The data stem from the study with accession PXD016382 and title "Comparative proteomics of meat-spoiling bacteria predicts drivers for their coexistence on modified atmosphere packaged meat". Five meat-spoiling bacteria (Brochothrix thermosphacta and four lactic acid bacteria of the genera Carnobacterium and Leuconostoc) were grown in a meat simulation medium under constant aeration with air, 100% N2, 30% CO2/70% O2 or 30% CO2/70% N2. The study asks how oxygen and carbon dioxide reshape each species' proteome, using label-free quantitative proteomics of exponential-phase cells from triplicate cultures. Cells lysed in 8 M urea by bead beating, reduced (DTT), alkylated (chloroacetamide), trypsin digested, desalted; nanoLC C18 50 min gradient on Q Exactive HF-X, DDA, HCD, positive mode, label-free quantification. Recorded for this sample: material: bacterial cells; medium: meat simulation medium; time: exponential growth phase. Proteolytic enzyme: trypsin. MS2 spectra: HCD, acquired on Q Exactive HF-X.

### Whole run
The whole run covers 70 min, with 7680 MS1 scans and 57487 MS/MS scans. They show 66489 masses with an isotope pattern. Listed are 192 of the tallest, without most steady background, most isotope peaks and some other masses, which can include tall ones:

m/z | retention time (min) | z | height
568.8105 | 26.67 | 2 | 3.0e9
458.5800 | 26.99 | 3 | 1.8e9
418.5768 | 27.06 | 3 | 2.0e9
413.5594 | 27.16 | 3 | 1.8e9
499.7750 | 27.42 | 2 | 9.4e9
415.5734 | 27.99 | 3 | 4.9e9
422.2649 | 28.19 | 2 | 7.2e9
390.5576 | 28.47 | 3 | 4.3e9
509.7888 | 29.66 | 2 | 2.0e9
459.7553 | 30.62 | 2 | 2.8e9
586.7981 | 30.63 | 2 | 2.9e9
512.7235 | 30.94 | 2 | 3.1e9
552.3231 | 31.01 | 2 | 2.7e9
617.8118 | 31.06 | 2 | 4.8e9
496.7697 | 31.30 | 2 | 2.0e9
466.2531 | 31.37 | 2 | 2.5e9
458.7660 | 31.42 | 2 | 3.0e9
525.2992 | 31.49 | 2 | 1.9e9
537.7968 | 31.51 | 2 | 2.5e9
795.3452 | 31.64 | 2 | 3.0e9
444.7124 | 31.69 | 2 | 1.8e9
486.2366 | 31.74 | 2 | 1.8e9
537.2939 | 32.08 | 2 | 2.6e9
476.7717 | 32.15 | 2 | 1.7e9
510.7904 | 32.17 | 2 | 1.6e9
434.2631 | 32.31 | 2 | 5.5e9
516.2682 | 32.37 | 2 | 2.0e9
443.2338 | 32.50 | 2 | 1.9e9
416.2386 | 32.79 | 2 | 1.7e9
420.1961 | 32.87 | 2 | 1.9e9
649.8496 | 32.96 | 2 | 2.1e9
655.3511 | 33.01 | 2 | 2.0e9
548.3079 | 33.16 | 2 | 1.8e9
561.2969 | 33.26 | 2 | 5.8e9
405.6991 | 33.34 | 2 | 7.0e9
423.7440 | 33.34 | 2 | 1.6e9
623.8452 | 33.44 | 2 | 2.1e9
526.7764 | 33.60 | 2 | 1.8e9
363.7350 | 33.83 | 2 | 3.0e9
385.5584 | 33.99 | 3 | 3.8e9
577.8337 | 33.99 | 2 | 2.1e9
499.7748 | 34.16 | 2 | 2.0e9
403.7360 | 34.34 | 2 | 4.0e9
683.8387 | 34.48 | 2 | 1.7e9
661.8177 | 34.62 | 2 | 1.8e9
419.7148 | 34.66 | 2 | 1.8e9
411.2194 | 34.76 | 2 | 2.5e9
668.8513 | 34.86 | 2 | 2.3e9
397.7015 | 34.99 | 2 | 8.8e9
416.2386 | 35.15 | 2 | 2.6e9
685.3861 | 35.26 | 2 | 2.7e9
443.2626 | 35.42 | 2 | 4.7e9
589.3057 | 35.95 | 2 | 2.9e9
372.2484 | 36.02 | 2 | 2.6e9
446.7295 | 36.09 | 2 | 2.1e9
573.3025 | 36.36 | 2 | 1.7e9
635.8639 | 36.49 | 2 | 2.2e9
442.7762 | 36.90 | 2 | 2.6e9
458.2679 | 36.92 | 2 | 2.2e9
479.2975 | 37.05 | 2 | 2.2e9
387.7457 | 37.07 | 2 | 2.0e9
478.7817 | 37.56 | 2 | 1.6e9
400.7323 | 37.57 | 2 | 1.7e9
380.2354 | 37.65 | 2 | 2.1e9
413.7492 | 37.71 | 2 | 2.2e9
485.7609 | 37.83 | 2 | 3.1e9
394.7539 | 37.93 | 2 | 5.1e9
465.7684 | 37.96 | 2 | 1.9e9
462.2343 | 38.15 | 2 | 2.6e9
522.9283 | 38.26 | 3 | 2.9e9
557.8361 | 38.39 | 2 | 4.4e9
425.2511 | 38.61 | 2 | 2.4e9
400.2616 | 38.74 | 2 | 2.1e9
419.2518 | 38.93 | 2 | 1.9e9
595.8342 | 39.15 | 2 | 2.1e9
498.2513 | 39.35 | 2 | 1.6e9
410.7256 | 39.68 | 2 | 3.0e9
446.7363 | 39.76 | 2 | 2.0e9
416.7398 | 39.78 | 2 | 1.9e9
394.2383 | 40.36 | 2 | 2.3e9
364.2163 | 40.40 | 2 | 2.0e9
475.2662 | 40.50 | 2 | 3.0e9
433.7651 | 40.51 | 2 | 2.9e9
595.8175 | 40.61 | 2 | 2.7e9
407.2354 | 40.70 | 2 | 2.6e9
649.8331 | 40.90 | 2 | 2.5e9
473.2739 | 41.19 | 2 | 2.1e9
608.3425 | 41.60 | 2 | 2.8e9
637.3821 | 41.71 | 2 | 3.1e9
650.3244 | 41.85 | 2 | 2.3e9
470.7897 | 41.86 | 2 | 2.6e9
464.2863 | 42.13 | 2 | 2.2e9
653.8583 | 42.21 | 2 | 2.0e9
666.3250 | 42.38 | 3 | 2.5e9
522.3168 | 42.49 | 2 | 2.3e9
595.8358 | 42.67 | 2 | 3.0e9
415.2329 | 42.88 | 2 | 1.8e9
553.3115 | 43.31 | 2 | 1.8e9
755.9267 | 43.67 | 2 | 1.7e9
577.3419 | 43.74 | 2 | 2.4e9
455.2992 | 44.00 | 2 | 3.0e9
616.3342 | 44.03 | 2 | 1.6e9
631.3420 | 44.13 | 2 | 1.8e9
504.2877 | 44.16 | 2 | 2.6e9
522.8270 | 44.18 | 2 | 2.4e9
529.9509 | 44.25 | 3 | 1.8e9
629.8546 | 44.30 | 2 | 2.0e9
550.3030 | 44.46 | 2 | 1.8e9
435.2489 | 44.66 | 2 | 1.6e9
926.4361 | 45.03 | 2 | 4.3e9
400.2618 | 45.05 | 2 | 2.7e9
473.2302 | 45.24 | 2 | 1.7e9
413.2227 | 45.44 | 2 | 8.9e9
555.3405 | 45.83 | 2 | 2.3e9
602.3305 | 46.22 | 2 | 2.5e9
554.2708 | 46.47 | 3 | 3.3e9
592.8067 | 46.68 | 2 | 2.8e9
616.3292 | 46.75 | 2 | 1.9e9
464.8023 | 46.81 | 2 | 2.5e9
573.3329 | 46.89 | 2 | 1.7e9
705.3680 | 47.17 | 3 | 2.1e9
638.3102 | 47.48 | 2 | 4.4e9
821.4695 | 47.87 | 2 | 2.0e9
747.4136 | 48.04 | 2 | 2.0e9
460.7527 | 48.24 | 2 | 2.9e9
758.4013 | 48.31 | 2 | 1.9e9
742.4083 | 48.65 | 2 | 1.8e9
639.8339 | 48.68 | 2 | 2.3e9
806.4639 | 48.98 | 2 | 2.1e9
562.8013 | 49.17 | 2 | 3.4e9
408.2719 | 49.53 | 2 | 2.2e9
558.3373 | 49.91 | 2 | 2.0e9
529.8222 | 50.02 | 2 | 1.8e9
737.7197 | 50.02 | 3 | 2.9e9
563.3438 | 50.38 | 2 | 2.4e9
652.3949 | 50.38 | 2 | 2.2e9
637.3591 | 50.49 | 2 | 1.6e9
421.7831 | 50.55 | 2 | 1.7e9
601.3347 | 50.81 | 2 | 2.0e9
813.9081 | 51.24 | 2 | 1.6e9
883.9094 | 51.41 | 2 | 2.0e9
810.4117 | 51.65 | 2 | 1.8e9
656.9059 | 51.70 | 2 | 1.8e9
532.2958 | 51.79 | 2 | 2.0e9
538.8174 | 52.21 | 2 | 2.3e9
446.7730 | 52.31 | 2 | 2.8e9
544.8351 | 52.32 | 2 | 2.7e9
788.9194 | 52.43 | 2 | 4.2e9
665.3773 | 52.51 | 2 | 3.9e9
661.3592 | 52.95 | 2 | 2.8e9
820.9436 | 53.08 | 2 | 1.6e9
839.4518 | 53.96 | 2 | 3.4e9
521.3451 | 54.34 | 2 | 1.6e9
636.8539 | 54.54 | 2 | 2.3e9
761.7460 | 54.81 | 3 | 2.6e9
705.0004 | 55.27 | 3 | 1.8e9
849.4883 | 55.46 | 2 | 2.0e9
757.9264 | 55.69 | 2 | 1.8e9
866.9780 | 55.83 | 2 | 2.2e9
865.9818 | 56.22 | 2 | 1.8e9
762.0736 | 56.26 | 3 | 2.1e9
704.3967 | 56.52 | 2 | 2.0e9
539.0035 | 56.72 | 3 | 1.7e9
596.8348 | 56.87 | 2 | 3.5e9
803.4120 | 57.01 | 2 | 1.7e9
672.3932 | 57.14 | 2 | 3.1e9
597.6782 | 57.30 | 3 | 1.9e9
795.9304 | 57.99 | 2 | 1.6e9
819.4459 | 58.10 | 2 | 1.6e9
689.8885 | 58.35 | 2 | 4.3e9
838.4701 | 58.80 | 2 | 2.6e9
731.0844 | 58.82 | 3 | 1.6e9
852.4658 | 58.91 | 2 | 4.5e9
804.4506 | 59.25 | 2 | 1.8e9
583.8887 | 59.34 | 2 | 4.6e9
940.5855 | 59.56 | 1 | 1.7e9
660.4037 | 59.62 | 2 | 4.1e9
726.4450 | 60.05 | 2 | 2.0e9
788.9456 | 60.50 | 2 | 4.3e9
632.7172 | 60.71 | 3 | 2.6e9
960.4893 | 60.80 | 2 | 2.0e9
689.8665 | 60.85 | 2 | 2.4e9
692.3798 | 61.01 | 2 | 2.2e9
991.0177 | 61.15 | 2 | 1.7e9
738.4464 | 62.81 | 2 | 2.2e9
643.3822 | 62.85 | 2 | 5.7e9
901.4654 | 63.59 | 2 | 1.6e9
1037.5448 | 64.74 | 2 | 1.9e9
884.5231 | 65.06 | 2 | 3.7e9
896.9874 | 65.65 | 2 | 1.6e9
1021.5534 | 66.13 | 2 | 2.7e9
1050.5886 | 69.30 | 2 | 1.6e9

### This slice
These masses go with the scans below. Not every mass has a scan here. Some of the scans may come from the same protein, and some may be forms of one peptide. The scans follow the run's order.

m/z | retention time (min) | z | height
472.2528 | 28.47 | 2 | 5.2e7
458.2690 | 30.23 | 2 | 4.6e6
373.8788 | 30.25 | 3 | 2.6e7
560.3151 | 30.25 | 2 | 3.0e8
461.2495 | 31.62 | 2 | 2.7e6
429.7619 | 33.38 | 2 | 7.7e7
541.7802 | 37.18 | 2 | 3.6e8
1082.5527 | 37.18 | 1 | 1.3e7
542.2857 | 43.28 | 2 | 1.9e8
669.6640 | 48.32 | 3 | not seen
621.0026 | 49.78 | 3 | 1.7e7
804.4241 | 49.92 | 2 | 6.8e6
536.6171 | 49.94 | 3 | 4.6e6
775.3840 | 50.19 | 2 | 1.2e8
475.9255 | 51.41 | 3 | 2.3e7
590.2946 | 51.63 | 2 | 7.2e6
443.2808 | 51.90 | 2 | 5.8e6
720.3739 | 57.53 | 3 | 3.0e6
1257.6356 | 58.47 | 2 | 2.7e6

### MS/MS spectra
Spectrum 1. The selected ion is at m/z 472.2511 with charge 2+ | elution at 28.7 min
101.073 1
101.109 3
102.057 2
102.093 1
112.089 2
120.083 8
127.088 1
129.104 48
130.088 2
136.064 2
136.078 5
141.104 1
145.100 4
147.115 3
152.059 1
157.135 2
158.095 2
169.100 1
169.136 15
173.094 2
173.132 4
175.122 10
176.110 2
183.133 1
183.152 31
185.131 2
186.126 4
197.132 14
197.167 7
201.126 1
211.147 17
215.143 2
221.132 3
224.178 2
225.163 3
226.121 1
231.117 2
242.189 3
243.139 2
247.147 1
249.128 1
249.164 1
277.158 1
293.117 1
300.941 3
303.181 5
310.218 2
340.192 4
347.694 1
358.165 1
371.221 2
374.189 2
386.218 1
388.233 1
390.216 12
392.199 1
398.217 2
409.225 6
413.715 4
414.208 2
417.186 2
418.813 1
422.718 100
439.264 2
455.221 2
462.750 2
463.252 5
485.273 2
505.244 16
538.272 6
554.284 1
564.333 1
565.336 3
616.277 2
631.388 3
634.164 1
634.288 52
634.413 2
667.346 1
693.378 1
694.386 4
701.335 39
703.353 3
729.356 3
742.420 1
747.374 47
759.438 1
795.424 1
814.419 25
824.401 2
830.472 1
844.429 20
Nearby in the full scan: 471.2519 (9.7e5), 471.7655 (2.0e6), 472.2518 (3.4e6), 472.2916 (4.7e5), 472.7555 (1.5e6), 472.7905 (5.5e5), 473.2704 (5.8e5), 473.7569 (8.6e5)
Top hit: VPLEDTNR
Posterior probability: 99%
Protein: UTP--glucose-1-phosphate uridylyltransferase (galU, A0A1D2LPG8)
Annotation:
mz,ion
102.057,E immonium
112.089,R-NH3 immonium
158.095,y1-NH3
169.136,a2
175.122,y1
183.152,internal PL-CO
197.132,b2
211.147,internal PL
215.143,internal LE-CO
243.139,internal LE
310.218,b3
340.192,internal PLE
358.165,internal LED
374.189,y6^2+
390.216,y3
413.715,y7-H2O^2+
414.208,y7-NH3^2+
422.718,y7^2+
439.264,b4
455.221,internal PLED
463.252,prec-H2O^2+
505.244,y4
554.284,b5
616.277,y5-H2O
634.288,y5
747.374,y6
844.429,y7
Likely also present: KLYEYAR, charge 2, m/z 471.76; its peaks: b2 242.189, y3 409.225, y4 538.272, y5 701.335, y6 814.419

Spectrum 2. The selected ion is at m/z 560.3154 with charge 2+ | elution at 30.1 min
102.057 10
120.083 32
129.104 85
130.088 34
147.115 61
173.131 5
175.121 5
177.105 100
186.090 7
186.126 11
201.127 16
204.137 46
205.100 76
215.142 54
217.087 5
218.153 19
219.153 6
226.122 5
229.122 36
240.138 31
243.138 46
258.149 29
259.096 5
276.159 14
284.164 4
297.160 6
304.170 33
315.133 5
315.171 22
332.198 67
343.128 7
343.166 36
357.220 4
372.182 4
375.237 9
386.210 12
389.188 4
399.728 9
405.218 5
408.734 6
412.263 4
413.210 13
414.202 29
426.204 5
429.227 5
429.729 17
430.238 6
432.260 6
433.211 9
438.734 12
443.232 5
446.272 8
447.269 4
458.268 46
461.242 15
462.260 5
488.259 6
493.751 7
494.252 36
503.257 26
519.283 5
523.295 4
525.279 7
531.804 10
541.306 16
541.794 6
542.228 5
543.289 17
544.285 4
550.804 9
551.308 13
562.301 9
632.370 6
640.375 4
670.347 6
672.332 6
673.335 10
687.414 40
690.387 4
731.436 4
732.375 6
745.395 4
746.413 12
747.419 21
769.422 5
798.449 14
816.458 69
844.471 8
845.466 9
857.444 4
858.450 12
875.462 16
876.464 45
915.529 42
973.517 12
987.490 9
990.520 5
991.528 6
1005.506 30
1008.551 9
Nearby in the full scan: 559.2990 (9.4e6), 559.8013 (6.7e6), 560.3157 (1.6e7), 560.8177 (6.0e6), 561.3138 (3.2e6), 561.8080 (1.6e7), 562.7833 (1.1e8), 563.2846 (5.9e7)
Top hit: GFVEKPSVEK
Posterior probability: 99%
Protein: UTP--glucose-1-phosphate uridylyltransferase (galU, A0A1D2LPG8)
Annotation:
mz,ion
102.057,E immonium
120.083,F immonium
129.104,y1-H2O
130.088,y1-NH3
147.115,y1
177.105,a2
201.127,internal VE-CO
205.100,b2
229.122,internal VE
258.149,y2-H2O
276.159,y2
284.164,internal PSV
304.170,b3
357.220,y3-H2O
399.728,y7-H2O^2+
405.218,a4
408.734,y7^2+
412.263,internal KPSV
413.210,internal PSVE
433.211,b4
458.268,y8^2+
462.260,y4
523.295,y9-NH3^2+
531.804,y9^2+
541.306,y5-H2O
544.285,b5-NH3
551.308,prec-H2O^2+
687.414,y6
745.395,b7
798.449,y7-H2O
816.458,y7
844.471,b8
915.529,y8
973.517,b9

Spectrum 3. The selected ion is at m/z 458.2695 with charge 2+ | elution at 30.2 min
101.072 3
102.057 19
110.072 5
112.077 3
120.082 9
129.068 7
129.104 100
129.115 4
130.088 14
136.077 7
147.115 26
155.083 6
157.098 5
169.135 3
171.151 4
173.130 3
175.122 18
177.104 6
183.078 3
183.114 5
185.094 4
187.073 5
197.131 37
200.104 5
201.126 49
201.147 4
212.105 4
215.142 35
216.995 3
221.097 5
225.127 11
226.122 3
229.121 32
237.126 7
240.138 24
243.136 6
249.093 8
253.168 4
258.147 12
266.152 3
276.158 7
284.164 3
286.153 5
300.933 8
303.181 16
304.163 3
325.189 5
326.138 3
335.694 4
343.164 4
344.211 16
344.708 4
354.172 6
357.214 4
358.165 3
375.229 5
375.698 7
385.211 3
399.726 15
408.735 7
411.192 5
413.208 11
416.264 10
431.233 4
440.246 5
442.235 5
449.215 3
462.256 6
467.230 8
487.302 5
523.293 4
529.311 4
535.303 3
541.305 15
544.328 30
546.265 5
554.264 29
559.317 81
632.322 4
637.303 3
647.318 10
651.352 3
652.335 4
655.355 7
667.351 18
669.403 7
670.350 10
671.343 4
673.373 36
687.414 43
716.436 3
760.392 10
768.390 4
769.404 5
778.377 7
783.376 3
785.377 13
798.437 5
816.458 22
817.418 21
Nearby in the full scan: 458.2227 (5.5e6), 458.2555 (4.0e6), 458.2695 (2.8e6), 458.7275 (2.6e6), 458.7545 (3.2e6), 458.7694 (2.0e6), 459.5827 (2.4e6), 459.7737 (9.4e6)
Relative to scan 2, this peptide measures about 204.09 Da lighter. The two peak together, so the shorter may have broken off the longer in the ion source. The peaks in common include scan 2's y1, y2, y4, y6, y7 and y7^2+. Shifted by that mass: scan 2's b4 to 229.121 (b2 here), b7 to 541.305 (b5 here).
Top hit: VEKPSVEK
Posterior probability: 99%
Protein: UTP--glucose-1-phosphate uridylyltransferase (galU, A0A1D2LPG8)
Annotation:
mz,ion
102.057,E immonium
129.104,y1-H2O
130.088,y1-NH3
147.115,y1
201.126,a2
229.121,b2
258.147,y2-H2O
266.152,internal PSV-H2O
276.158,y2
284.164,internal PSV
335.694,y6-NH3^2+
344.211,y6^2+
357.214,b3
375.229,y3
385.211,b7^2+
399.726,y7-H2O^2+
408.735,y7^2+
413.208,internal PSVE
442.235,internal EKPS
462.256,y4
523.293,b5-H2O
541.305,b5
559.317,y5
669.403,y6-H2O
687.414,y6
798.437,y7-H2O
816.458,y7

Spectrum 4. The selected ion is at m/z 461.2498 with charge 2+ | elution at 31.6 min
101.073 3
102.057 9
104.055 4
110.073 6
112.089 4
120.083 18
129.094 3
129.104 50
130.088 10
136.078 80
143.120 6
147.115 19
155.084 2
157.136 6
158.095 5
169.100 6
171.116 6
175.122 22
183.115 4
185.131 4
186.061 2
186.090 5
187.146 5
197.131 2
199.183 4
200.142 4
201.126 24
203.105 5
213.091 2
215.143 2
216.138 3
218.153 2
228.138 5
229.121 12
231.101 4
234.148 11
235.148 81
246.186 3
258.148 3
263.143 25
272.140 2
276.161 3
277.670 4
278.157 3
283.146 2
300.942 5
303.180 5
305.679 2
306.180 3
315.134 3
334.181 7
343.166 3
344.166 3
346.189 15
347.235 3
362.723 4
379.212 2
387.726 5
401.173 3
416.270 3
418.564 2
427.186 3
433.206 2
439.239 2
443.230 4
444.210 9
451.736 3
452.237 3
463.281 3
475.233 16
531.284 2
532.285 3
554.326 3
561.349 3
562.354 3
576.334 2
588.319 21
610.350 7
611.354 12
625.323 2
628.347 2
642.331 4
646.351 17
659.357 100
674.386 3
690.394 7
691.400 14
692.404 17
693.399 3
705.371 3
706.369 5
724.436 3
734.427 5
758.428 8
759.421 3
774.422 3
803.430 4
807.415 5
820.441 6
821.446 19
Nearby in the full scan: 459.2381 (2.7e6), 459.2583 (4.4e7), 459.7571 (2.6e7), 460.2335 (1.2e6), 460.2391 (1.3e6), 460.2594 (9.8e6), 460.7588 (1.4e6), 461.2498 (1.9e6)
Top hit: YVALEGNR
Posterior probability: 99%
Protein: ParB/Sulfiredoxin domain-containing protein (BTBSAS_110072, A0A2X0QEM9)
Annotation:
mz,ion
102.057,E immonium
112.089,R-NH3 immonium
136.078,Y immonium
143.120,internal VA-CO
157.136,internal AL-CO
158.095,y1-NH3
171.116,internal VA
175.122,y1
185.131,internal AL
235.148,a2
263.143,b2
272.140,y2-NH3
334.181,b3
346.189,y3
475.233,y4
588.319,y5
642.331,y6-NH3
659.357,y6
758.428,y7

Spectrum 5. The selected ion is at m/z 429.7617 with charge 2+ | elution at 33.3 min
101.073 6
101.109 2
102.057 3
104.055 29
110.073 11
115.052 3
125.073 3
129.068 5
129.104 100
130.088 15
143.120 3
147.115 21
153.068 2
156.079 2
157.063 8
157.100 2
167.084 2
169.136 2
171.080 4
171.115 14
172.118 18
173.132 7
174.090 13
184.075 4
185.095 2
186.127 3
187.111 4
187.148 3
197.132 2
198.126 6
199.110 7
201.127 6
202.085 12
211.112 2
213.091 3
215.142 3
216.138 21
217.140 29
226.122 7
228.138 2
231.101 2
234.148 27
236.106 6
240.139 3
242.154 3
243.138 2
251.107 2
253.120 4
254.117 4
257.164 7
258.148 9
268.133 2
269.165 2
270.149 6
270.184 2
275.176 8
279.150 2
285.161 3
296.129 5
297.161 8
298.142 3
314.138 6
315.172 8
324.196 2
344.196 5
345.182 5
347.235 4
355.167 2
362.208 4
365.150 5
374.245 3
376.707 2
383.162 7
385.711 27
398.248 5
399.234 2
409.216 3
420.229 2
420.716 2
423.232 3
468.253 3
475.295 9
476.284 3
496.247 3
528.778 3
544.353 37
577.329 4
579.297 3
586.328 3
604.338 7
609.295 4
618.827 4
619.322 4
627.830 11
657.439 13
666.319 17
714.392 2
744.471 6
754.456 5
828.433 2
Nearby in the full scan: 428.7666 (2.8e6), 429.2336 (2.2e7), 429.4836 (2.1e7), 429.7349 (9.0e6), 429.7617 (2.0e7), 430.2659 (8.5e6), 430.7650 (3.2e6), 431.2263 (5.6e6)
Top hit: NSIIGVQK
Posterior probability: 99%
Protein: UTP--glucose-1-phosphate uridylyltransferase (galU, A0A1D2LPG8)
Annotation:
mz,ion
101.073,Q immonium
101.109,K immonium
129.104,y1-H2O
130.088,y1-NH3
147.115,y1
174.090,a2
184.075,b2-H2O
202.085,b2
216.138,y4^2+
257.164,y2-H2O
258.148,y2-NH3
270.184,internal IGV
275.176,y2
285.161,internal GVQ
297.161,b3-H2O
298.142,b3-NH3
315.172,b3
374.245,y3
398.248,internal IGVQ
468.253,b5-NH3
544.353,y5
657.439,y6
744.471,y7

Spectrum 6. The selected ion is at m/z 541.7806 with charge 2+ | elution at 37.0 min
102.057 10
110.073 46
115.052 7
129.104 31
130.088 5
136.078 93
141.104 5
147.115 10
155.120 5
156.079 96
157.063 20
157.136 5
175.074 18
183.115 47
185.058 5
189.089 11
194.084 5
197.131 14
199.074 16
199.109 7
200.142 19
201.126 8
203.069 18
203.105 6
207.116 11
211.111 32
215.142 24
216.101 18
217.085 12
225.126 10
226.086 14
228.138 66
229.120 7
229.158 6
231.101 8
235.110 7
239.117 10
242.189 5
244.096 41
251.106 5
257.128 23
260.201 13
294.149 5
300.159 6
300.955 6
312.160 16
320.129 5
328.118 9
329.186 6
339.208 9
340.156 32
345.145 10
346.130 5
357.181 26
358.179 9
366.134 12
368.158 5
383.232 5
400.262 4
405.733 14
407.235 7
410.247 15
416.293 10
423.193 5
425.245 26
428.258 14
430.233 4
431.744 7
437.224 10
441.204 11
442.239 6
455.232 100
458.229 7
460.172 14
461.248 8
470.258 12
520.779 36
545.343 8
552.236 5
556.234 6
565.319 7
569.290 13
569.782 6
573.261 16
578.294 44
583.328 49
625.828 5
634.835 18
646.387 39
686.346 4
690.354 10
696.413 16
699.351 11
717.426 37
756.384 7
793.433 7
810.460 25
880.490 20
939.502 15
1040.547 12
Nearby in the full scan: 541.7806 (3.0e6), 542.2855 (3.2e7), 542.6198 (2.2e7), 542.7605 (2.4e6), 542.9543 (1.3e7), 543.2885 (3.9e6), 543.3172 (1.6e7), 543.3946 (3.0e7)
Top hit: SDYATEGVLK
Posterior probability: 99%
Protein: Tautomerase (ywhB, A0A1D2KNE5)
Annotation:
mz,ion
102.057,E immonium
129.104,y1-H2O
130.088,y1-NH3
136.078,Y immonium
147.115,y1
175.074,a2
185.058,b2-H2O
203.069,b2
242.189,y2-H2O
260.201,y2
366.134,b3
416.293,y4
431.744,y8-H2O^2+
545.343,y5
646.387,y6
717.426,y7
880.490,y8

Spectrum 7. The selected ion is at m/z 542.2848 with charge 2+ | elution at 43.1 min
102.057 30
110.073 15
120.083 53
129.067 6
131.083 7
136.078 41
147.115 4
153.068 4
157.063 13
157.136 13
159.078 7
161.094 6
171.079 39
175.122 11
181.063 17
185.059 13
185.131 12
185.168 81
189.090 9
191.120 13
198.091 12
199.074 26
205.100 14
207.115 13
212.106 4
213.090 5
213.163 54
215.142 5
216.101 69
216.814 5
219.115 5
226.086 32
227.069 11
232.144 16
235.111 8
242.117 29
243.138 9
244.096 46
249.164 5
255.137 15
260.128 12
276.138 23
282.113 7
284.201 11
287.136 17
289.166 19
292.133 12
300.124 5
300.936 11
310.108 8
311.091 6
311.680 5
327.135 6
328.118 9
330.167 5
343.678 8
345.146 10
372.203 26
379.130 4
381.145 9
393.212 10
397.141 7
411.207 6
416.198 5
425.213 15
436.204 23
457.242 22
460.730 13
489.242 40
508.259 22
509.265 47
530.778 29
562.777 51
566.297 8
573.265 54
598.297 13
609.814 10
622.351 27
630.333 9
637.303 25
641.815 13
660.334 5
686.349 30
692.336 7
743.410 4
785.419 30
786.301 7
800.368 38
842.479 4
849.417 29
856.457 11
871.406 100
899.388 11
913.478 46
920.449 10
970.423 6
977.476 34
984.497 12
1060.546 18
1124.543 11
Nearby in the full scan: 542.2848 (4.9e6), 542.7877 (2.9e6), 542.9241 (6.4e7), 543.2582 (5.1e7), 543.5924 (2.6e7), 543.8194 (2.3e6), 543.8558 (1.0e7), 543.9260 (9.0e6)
Top hit: VLAYEFEGR
Posterior probability: 99%
Protein: UTP--glucose-1-phosphate uridylyltransferase (galU, A0A1D2LPG8)
Annotation:
mz,ion
102.057,E immonium
120.083,F immonium
136.078,Y immonium
175.122,y1
185.168,a2
213.163,b2
232.144,y2
284.201,b3
436.204,y7^2+
508.259,y4
637.303,y5
800.368,y6
871.406,y7
984.497,y8
Likely also present: NETSAFGAYLHM(ox)GGR, charge 3, m/z 542.92; its peaks: b2 244.096, y3 289.166, b3 345.146, y5 573.265, y6 686.349, y7 849.417, y8 920.449, y9 977.476, y10 1124.543

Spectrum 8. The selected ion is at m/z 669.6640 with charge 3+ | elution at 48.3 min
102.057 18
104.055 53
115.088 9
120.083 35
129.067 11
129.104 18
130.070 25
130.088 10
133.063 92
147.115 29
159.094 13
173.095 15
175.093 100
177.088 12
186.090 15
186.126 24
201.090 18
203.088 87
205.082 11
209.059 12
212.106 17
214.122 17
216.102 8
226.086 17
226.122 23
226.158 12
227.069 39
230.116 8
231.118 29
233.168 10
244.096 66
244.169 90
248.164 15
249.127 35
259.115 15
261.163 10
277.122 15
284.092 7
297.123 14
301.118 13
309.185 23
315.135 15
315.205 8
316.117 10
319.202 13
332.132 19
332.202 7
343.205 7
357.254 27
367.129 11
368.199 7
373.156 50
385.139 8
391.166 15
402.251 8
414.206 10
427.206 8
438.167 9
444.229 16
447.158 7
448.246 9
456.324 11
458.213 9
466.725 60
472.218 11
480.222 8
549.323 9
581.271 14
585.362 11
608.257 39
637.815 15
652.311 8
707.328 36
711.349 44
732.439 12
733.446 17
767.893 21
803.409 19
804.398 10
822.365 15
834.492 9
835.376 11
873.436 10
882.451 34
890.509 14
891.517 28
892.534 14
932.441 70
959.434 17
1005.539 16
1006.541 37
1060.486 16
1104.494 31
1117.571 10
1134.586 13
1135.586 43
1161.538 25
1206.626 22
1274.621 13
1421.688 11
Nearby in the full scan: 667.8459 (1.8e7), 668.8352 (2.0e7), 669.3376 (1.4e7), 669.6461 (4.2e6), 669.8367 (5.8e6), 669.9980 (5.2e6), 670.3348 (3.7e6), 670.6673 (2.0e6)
Top hit: DQGTAIFLTTHNMEEATK
Posterior probability: 99%
Protein: ABC transporter ATP-binding protein (BTBSAS_90116, A0A1D2LPR8)
Annotation:
mz,ion
102.057,E immonium
104.055,M immonium
120.083,F immonium
129.104,y1-H2O
130.088,y1-NH3
147.115,y1
212.106,internal GTA-H2O
216.102,a2
226.086,b2-H2O
227.069,b2-NH3
230.116,internal GTA
244.096,b2
248.164,y2
284.092,b3-NH3
301.118,b3
319.202,y3
332.202,internal AIF
343.205,internal GTAI
385.139,b4-NH3
448.246,y4
480.222,y8^2+
581.271,y10^2+
637.815,y11^2+
711.349,y12^2+
767.893,y13^2+
803.409,y14^2+
873.436,y16-H2O^2+
882.451,y16^2+
959.434,y8
1060.486,y9
1161.538,y10
1274.621,y11
1421.688,y12
Likely also present: MAEDGTFEVLPK, charge 2, m/z 668.84; its peaks: b2 203.088, y2 244.169, b3 332.132, y3 357.254, b4 447.158, y4 456.324, y6 732.439, y8 890.509, y9 1005.539, y10 1134.586

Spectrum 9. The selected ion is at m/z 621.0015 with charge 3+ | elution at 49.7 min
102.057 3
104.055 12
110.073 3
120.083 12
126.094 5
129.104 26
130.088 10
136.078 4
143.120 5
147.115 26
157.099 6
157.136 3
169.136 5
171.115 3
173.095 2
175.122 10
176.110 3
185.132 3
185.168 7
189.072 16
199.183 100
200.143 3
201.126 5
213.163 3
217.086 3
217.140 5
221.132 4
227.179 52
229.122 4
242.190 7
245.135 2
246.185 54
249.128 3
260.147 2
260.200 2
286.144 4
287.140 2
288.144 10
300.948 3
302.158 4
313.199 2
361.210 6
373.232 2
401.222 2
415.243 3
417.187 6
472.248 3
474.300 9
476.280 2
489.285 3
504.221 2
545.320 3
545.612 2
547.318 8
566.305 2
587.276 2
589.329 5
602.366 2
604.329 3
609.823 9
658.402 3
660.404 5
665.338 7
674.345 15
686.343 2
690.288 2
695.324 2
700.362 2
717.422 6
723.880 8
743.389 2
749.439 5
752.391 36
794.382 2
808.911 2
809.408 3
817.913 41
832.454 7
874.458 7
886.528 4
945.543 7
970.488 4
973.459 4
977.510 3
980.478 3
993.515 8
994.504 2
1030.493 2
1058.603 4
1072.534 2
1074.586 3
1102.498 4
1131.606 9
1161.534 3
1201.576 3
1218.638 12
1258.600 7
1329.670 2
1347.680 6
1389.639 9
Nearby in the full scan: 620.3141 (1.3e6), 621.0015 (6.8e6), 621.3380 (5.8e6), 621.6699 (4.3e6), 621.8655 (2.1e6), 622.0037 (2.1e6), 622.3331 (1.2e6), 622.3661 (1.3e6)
Top hit: LLMGVESGEIDKDIDVK
Posterior probability: 99%
Protein: TetR/AcrR family transcriptional regulator (CNY62_03595, A0A1D2K1L3)
Annotation:
mz,ion
102.057,E immonium
104.055,M immonium
129.104,y1-H2O
130.088,y1-NH3
147.115,y1
157.099,internal GV
189.072,internal MG
199.183,a2
201.126,internal VE-CO
217.086,internal ES
217.140,internal LM-CO
227.179,b2
229.122,internal VE
245.135,internal LM
246.185,y2
286.144,internal GVE
288.144,internal MGV
302.158,internal LMG
361.210,y3
415.243,b4
417.187,internal MGVE
472.248,internal IDKD
474.300,y4
545.612,y15^3+
566.305,y10^2+
589.329,y5
609.823,y11^2+
665.338,y12-H2O^2+
674.345,y12^2+
717.422,y6
723.880,y13^2+
743.389,y14-H2O^2+
752.391,y14^2+
808.911,y15-H2O^2+
809.408,y15-H2O^2+ isotope
817.913,y15^2+
832.454,y7
874.458,y16^2+
945.543,y8
1074.586,y9
1131.606,y10
1218.638,y11
1329.670,y12-H2O
1347.680,y12

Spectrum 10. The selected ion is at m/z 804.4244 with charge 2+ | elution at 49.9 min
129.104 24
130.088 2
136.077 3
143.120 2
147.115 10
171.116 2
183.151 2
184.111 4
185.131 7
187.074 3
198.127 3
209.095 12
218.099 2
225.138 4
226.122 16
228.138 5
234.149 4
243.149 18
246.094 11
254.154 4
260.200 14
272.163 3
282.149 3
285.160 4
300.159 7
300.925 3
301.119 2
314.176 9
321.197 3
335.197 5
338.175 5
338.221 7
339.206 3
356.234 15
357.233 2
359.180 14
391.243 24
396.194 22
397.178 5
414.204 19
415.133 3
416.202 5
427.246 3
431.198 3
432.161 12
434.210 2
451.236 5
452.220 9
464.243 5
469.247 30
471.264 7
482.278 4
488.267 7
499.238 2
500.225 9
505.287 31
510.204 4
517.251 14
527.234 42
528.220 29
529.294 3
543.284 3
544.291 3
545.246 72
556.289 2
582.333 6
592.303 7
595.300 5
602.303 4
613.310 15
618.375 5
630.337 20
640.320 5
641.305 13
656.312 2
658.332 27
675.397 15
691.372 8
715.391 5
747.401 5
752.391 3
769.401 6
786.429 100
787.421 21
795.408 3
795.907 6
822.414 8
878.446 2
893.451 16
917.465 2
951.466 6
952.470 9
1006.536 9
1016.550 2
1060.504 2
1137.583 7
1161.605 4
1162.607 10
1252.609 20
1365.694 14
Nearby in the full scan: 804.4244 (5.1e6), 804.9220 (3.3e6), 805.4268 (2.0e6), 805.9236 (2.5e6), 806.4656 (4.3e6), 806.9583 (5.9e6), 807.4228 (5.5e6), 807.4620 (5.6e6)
Top hit: NKLDMLAMVQETSK
Posterior probability: 99%
Protein: UTP--glucose-1-phosphate uridylyltransferase (galU, A0A1D2LPG8)
Annotation:
mz,ion
129.104,y1-H2O
130.088,y1-NH3
147.115,y1
225.138,b2-H2O
226.122,b2-NH3
234.149,y2
243.149,b2
335.197,y3
338.221,b3-H2O
339.206,b3-NH3
356.234,b3
359.180,internal MVQ
464.243,y4
471.264,b4
592.303,y5
602.303,b5
691.372,y6
715.391,b6
747.401,y13^2+
769.401,b7-NH3
786.429,b7
795.907,prec-NH3^2+
822.414,y7
893.451,y8
917.465,b8
1006.536,y9
1016.550,b9
1137.583,y10
1252.609,y11
1365.694,y12

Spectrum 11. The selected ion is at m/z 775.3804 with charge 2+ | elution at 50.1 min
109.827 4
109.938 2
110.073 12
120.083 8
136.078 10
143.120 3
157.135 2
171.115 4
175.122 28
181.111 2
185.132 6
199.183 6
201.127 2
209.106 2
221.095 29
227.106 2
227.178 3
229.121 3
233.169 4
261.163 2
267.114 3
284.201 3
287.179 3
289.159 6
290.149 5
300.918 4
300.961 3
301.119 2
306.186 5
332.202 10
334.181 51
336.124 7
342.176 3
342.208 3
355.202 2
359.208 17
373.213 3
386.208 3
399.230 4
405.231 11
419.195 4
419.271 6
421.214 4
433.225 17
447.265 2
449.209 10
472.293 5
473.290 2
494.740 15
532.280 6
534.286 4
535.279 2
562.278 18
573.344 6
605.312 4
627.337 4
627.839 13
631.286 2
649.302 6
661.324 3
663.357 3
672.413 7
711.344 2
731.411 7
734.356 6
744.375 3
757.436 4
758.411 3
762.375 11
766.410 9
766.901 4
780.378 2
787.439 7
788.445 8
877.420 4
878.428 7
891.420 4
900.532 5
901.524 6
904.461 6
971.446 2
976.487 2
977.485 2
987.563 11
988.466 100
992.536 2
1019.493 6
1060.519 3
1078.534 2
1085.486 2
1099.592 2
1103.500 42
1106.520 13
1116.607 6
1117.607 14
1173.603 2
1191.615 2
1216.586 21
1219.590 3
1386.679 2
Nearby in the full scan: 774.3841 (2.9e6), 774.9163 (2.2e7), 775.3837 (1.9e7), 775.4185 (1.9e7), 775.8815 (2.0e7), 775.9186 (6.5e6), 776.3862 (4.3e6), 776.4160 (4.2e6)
Top hit: YGIIDPETEIEDR
Posterior probability: 90%
Protein: UTP--glucose-1-phosphate uridylyltransferase (galU, A0A1D2LPG8)
Annotation:
mz,ion
136.078,Y immonium
143.120,internal GI-CO
171.115,internal GI
175.122,y1
199.183,internal II-CO
201.127,internal ID-CO
221.095,b2
227.106,internal PE
227.178,internal II
229.121,internal ID
284.201,internal GII
290.149,y2
306.186,a3
334.181,b3
342.208,internal IID
399.230,internal GIID
419.195,y3
419.271,a4
447.265,b4
494.740,y8^2+
532.280,y4
661.324,y5
762.375,y6
891.420,y7
971.446,y8-NH3
988.466,y8
1085.486,y9-H2O
1103.500,y9
1216.586,y10

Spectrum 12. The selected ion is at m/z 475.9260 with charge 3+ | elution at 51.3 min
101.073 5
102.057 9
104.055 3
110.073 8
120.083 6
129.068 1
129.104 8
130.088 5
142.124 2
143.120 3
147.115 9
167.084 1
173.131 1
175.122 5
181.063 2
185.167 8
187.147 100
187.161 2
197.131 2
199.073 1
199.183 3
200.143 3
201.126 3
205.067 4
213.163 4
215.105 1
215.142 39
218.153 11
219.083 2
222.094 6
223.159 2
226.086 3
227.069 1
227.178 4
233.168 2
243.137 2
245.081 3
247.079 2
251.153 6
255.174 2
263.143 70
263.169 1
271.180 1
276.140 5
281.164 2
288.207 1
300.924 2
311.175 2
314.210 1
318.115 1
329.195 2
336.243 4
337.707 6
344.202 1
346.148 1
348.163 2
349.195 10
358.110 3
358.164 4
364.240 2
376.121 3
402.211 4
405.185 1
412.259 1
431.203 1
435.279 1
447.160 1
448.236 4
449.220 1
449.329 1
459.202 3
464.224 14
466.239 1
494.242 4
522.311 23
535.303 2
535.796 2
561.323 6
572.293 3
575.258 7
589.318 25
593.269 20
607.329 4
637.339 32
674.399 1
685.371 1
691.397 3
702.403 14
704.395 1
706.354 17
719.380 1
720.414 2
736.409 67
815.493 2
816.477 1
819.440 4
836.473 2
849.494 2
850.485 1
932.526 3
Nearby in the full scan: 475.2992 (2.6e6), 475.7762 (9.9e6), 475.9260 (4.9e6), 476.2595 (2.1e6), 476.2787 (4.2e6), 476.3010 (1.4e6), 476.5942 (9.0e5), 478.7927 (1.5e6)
Top hit: ENIHIILEDMAK
Posterior probability: 99%
Protein: Tautomerase (ywhB, A0A1D2KNE5)
Annotation:
mz,ion
102.057,a1
104.055,M immonium
110.073,H immonium
129.104,y1-H2O
130.088,y1-NH3
147.115,y1
200.143,y2-H2O
201.126,y2-NH3
218.153,y2
226.086,b2-H2O
227.069,b2-NH3
318.115,internal DMA
349.195,y3
358.110,internal EDM-H2O
358.164,internal LED
364.240,internal IHI
376.121,internal EDM
447.160,internal EDMA
464.224,y4
494.242,b4
575.258,y5-H2O
589.318,b5-H2O
593.269,y5
607.329,b5
702.403,b6-H2O
706.354,y6
720.414,b6
815.493,b7-H2O
816.477,b7-NH3
819.440,y7
932.526,y8

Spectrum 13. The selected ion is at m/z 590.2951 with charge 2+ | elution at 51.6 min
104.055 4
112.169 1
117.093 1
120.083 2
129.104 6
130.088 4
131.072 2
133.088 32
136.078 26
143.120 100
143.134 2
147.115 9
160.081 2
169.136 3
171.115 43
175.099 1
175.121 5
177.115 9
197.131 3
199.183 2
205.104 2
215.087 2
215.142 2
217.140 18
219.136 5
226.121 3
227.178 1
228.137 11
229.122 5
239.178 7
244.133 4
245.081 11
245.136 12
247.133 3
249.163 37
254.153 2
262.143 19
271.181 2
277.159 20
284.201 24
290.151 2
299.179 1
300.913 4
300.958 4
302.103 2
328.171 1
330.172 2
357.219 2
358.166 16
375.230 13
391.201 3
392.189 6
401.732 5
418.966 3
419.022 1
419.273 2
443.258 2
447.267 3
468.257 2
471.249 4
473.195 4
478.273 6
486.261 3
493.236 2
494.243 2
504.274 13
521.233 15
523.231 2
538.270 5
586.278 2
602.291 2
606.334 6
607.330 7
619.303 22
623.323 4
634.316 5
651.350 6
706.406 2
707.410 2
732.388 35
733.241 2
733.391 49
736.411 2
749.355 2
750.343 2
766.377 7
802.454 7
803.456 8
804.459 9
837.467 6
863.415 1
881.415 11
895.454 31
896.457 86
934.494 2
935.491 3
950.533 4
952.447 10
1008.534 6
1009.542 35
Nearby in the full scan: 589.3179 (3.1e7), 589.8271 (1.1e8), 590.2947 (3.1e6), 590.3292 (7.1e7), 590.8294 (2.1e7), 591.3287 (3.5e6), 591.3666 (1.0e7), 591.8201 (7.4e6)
Top hit: GGLADDLFTDR
Posterior probability: 90%
Protein: PepSY domain-containing protein (BTBSAS_100026, A0A1D2L745)
Annotation:
mz,ion
120.083,F immonium
175.121,y1
228.137,b3
271.181,a4
290.151,y2
299.179,b4
391.201,y3
521.233,y4-NH3
538.270,y4
634.316,y5-NH3
651.350,y5
749.355,y6-NH3
766.377,y6
863.415,y7-H2O
881.415,y7
952.447,y8
Likely also present: GIIYIDEIDK, charge 2, m/z 589.83; its peaks: y1 147.115, b2 171.115, y2 262.143, b3 284.201, y3 375.230, b4 447.267, y4 504.274, y5 619.303, y6 732.388, y7 895.454, y8 1008.534

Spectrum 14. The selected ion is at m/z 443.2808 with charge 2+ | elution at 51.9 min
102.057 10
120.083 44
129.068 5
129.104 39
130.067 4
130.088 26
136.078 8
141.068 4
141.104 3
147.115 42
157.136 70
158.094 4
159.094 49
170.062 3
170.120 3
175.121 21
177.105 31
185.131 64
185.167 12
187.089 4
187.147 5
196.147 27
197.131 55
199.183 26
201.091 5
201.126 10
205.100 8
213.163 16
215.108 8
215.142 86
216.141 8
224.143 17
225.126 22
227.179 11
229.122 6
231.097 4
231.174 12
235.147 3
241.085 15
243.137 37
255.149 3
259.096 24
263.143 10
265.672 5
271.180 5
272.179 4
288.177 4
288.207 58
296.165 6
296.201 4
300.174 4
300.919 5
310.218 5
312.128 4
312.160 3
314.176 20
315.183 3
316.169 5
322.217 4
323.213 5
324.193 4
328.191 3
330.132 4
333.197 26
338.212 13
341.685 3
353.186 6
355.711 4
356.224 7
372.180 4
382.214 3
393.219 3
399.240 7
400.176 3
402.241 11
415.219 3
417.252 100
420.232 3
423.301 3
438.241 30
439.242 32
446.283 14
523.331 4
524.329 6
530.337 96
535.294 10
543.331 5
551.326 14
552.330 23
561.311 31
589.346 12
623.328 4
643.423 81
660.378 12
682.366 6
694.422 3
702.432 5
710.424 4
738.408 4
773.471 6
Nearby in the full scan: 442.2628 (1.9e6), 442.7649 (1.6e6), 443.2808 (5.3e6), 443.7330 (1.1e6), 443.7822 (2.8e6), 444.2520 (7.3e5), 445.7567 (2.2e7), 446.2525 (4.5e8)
Top hit: ELLLELR
Posterior probability: 60%
Also possible: ELLIEIR (35%)
Protein: ABC transporter ATP-binding protein (BTBSAS_90116, A0A1D2LPR8)
Annotation, taking the likeliest candidate:
mz,ion
102.057,a1
158.094,y1-NH3
175.121,y1
215.142,a2
225.126,b2-H2O
243.137,b2
265.672,y4^2+
271.180,y2-NH3
288.207,y2
322.217,y5^2+
338.212,b3-H2O
356.224,b3
399.240,y3-H2O
417.252,y3
530.337,y4
643.423,y5

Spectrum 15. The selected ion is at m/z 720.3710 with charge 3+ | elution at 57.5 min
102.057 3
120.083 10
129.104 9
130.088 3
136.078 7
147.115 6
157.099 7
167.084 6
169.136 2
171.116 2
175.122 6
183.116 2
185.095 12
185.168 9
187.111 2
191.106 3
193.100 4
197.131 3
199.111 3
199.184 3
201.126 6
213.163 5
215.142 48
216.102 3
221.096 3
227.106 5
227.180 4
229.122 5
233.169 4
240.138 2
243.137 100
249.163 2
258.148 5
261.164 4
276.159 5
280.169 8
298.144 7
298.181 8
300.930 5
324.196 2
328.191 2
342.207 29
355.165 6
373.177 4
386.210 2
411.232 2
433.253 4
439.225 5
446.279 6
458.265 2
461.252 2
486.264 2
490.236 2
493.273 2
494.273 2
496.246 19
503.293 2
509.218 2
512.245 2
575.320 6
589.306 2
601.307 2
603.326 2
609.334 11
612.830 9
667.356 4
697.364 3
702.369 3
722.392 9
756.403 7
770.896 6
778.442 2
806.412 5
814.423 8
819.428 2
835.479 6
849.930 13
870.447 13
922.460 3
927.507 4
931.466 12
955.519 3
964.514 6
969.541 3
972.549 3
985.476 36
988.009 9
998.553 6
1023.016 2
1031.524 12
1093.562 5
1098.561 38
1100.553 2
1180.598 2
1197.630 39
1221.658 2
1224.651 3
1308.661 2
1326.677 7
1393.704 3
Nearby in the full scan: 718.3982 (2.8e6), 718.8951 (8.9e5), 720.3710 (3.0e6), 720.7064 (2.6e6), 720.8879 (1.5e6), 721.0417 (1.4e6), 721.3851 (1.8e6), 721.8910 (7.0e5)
Top hit: PSLYSAFGDKEELFESALR
Posterior probability: 99%
Protein: TetR/AcrR family transcriptional regulator (CNY62_03595, A0A1D2K1L3)
Annotation:
mz,ion
102.057,E immonium
120.083,F immonium
136.078,Y immonium
157.099,a2
167.084,b2-H2O
175.122,y1
185.095,b2
280.169,b3-H2O
298.181,b3
355.165,internal DKE-H2O
373.177,internal DKE
433.253,a4
446.279,y4
461.252,b4
575.320,y5
601.307,b6-H2O
697.364,y12^2+
722.392,y6
770.896,y13^2+
806.412,y14^2+
835.479,y7
849.930,y15^2+
922.460,y16-H2O^2+
931.466,y16^2+
964.514,y8
988.009,y17^2+
1023.016,y18-NH3^2+
1031.524,y18^2+
1093.562,y9
1221.658,y10
1393.704,y12

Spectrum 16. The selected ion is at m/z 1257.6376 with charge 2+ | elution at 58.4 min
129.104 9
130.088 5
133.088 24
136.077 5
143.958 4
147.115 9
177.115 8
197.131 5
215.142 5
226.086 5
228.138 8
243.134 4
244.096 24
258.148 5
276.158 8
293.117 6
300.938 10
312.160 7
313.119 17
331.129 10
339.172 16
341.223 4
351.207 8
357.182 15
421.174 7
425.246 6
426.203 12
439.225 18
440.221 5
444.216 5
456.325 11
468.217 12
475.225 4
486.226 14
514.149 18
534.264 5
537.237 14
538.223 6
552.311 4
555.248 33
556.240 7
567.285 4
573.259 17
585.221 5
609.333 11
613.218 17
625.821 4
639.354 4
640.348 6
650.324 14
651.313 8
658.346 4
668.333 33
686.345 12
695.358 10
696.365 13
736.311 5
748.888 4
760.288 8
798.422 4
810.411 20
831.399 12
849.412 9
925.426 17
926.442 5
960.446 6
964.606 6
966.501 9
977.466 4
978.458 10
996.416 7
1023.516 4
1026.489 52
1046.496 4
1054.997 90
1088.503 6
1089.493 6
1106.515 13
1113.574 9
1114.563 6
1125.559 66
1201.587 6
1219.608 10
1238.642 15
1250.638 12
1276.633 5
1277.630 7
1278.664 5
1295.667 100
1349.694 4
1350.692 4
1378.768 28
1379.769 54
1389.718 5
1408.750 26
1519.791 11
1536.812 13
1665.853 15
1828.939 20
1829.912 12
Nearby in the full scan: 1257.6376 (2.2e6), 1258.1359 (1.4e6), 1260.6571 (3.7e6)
Top hit: EINESIYEQIGIVTDNSGLYEK
Posterior probability: 99%
Protein: ABC transporter ATP-binding protein (BTBSAS_90116, A0A1D2LPR8)
Annotation:
mz,ion
129.104,y1-H2O
130.088,y1-NH3
136.077,Y immonium
147.115,y1
215.142,a2
226.086,internal NE-H2O
228.138,internal IN
243.134,b2
244.096,internal NE
258.148,y2-H2O
276.158,y2
293.117,internal YE
313.119,internal NES-H2O
331.129,internal NES
339.172,b3-H2O
357.182,b3
439.225,y3
444.216,internal INES
468.217,b4-H2O
486.226,b4
534.264,internal IYEQ
552.311,y4
555.248,b5-H2O
573.259,b5
609.333,y5
658.346,a6
668.333,b6-H2O
686.345,b6
696.365,y6
810.411,y7
831.399,b7-H2O
849.412,b7
960.446,b8-H2O
978.458,b8
1026.489,y9
1088.503,b9-H2O
1089.493,b9-NH3
1106.515,b9
1125.559,y10
1201.587,b10-H2O
1219.608,b10
1238.642,y11
1276.633,b11
1277.630,b11 isotope
1295.667,y12
1389.718,b12
1408.750,y13
1519.791,y14-NH3
1536.812,y14
1665.853,y15

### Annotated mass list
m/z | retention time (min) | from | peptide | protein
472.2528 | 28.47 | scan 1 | VPLEDTNR | galU
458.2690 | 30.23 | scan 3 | VEKPSVEK | galU
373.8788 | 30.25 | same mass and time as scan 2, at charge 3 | GFVEKPSVEK | galU
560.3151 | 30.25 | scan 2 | GFVEKPSVEK | galU
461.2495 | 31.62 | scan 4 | YVALEGNR | ParB/Sulfiredoxin domain-containing protein (A0A2X0QEM9)
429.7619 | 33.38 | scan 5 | NSIIGVQK | galU
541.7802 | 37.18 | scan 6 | SDYATEGVLK | ywhB
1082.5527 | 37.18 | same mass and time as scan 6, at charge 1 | SDYATEGVLK | ywhB
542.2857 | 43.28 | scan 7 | VLAYEFEGR | galU
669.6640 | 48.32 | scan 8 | DQGTAIFLTTHNMEEATK | ABC transporter ATP-binding protein (A0A1D2LPR8)
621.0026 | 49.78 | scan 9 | LLMGVESGEIDKDIDVK | TetR/AcrR family transcriptional regulator (A0A1D2K1L3)
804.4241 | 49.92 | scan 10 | NKLDMLAMVQETSK | galU
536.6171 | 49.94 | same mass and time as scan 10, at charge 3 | NKLDMLAMVQETSK | galU
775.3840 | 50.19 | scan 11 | YGIIDPETEIEDR | galU
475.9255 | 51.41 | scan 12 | ENIHIILEDMAK | ywhB
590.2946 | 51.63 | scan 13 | GGLADDLFTDR | PepSY domain-containing protein (A0A1D2L745)
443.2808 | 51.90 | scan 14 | ELLLELR (I or L uncertain) | ABC transporter ATP-binding protein (A0A1D2LPR8)
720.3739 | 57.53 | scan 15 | PSLYSAFGDKEELFESALR | TetR/AcrR family transcriptional regulator (A0A1D2K1L3)
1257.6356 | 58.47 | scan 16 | EINESIYEQIGIVTDNSGLYEK | ABC transporter ATP-binding protein (A0A1D2LPR8)

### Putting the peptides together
- Scans 1, 2, 3, 5, 7, 10 and 11: 7 peptides of UTP--glucose-1-phosphate uridylyltransferase (galU, A0A1D2LPG8). These scans cover residues 81-94, 152-180, 186-195 and 242-250 of its 291 residues.
- Scans 6 and 12: 2 peptides of Tautomerase (ywhB, A0A1D2KNE5). These scans cover residues 37-58 of its 61 residues.
- Scans 8, 14 and 16: 3 peptides of ABC transporter ATP-binding protein (BTBSAS_90116, A0A1D2LPR8). These scans cover residues 72-93 and 174-198 of its 284 residues.
- Scans 9 and 15: 2 peptides of TetR/AcrR family transcriptional regulator (CNY62_03595, A0A1D2K1L3). These scans cover residues 42-60 and 139-155 of its 193 residues.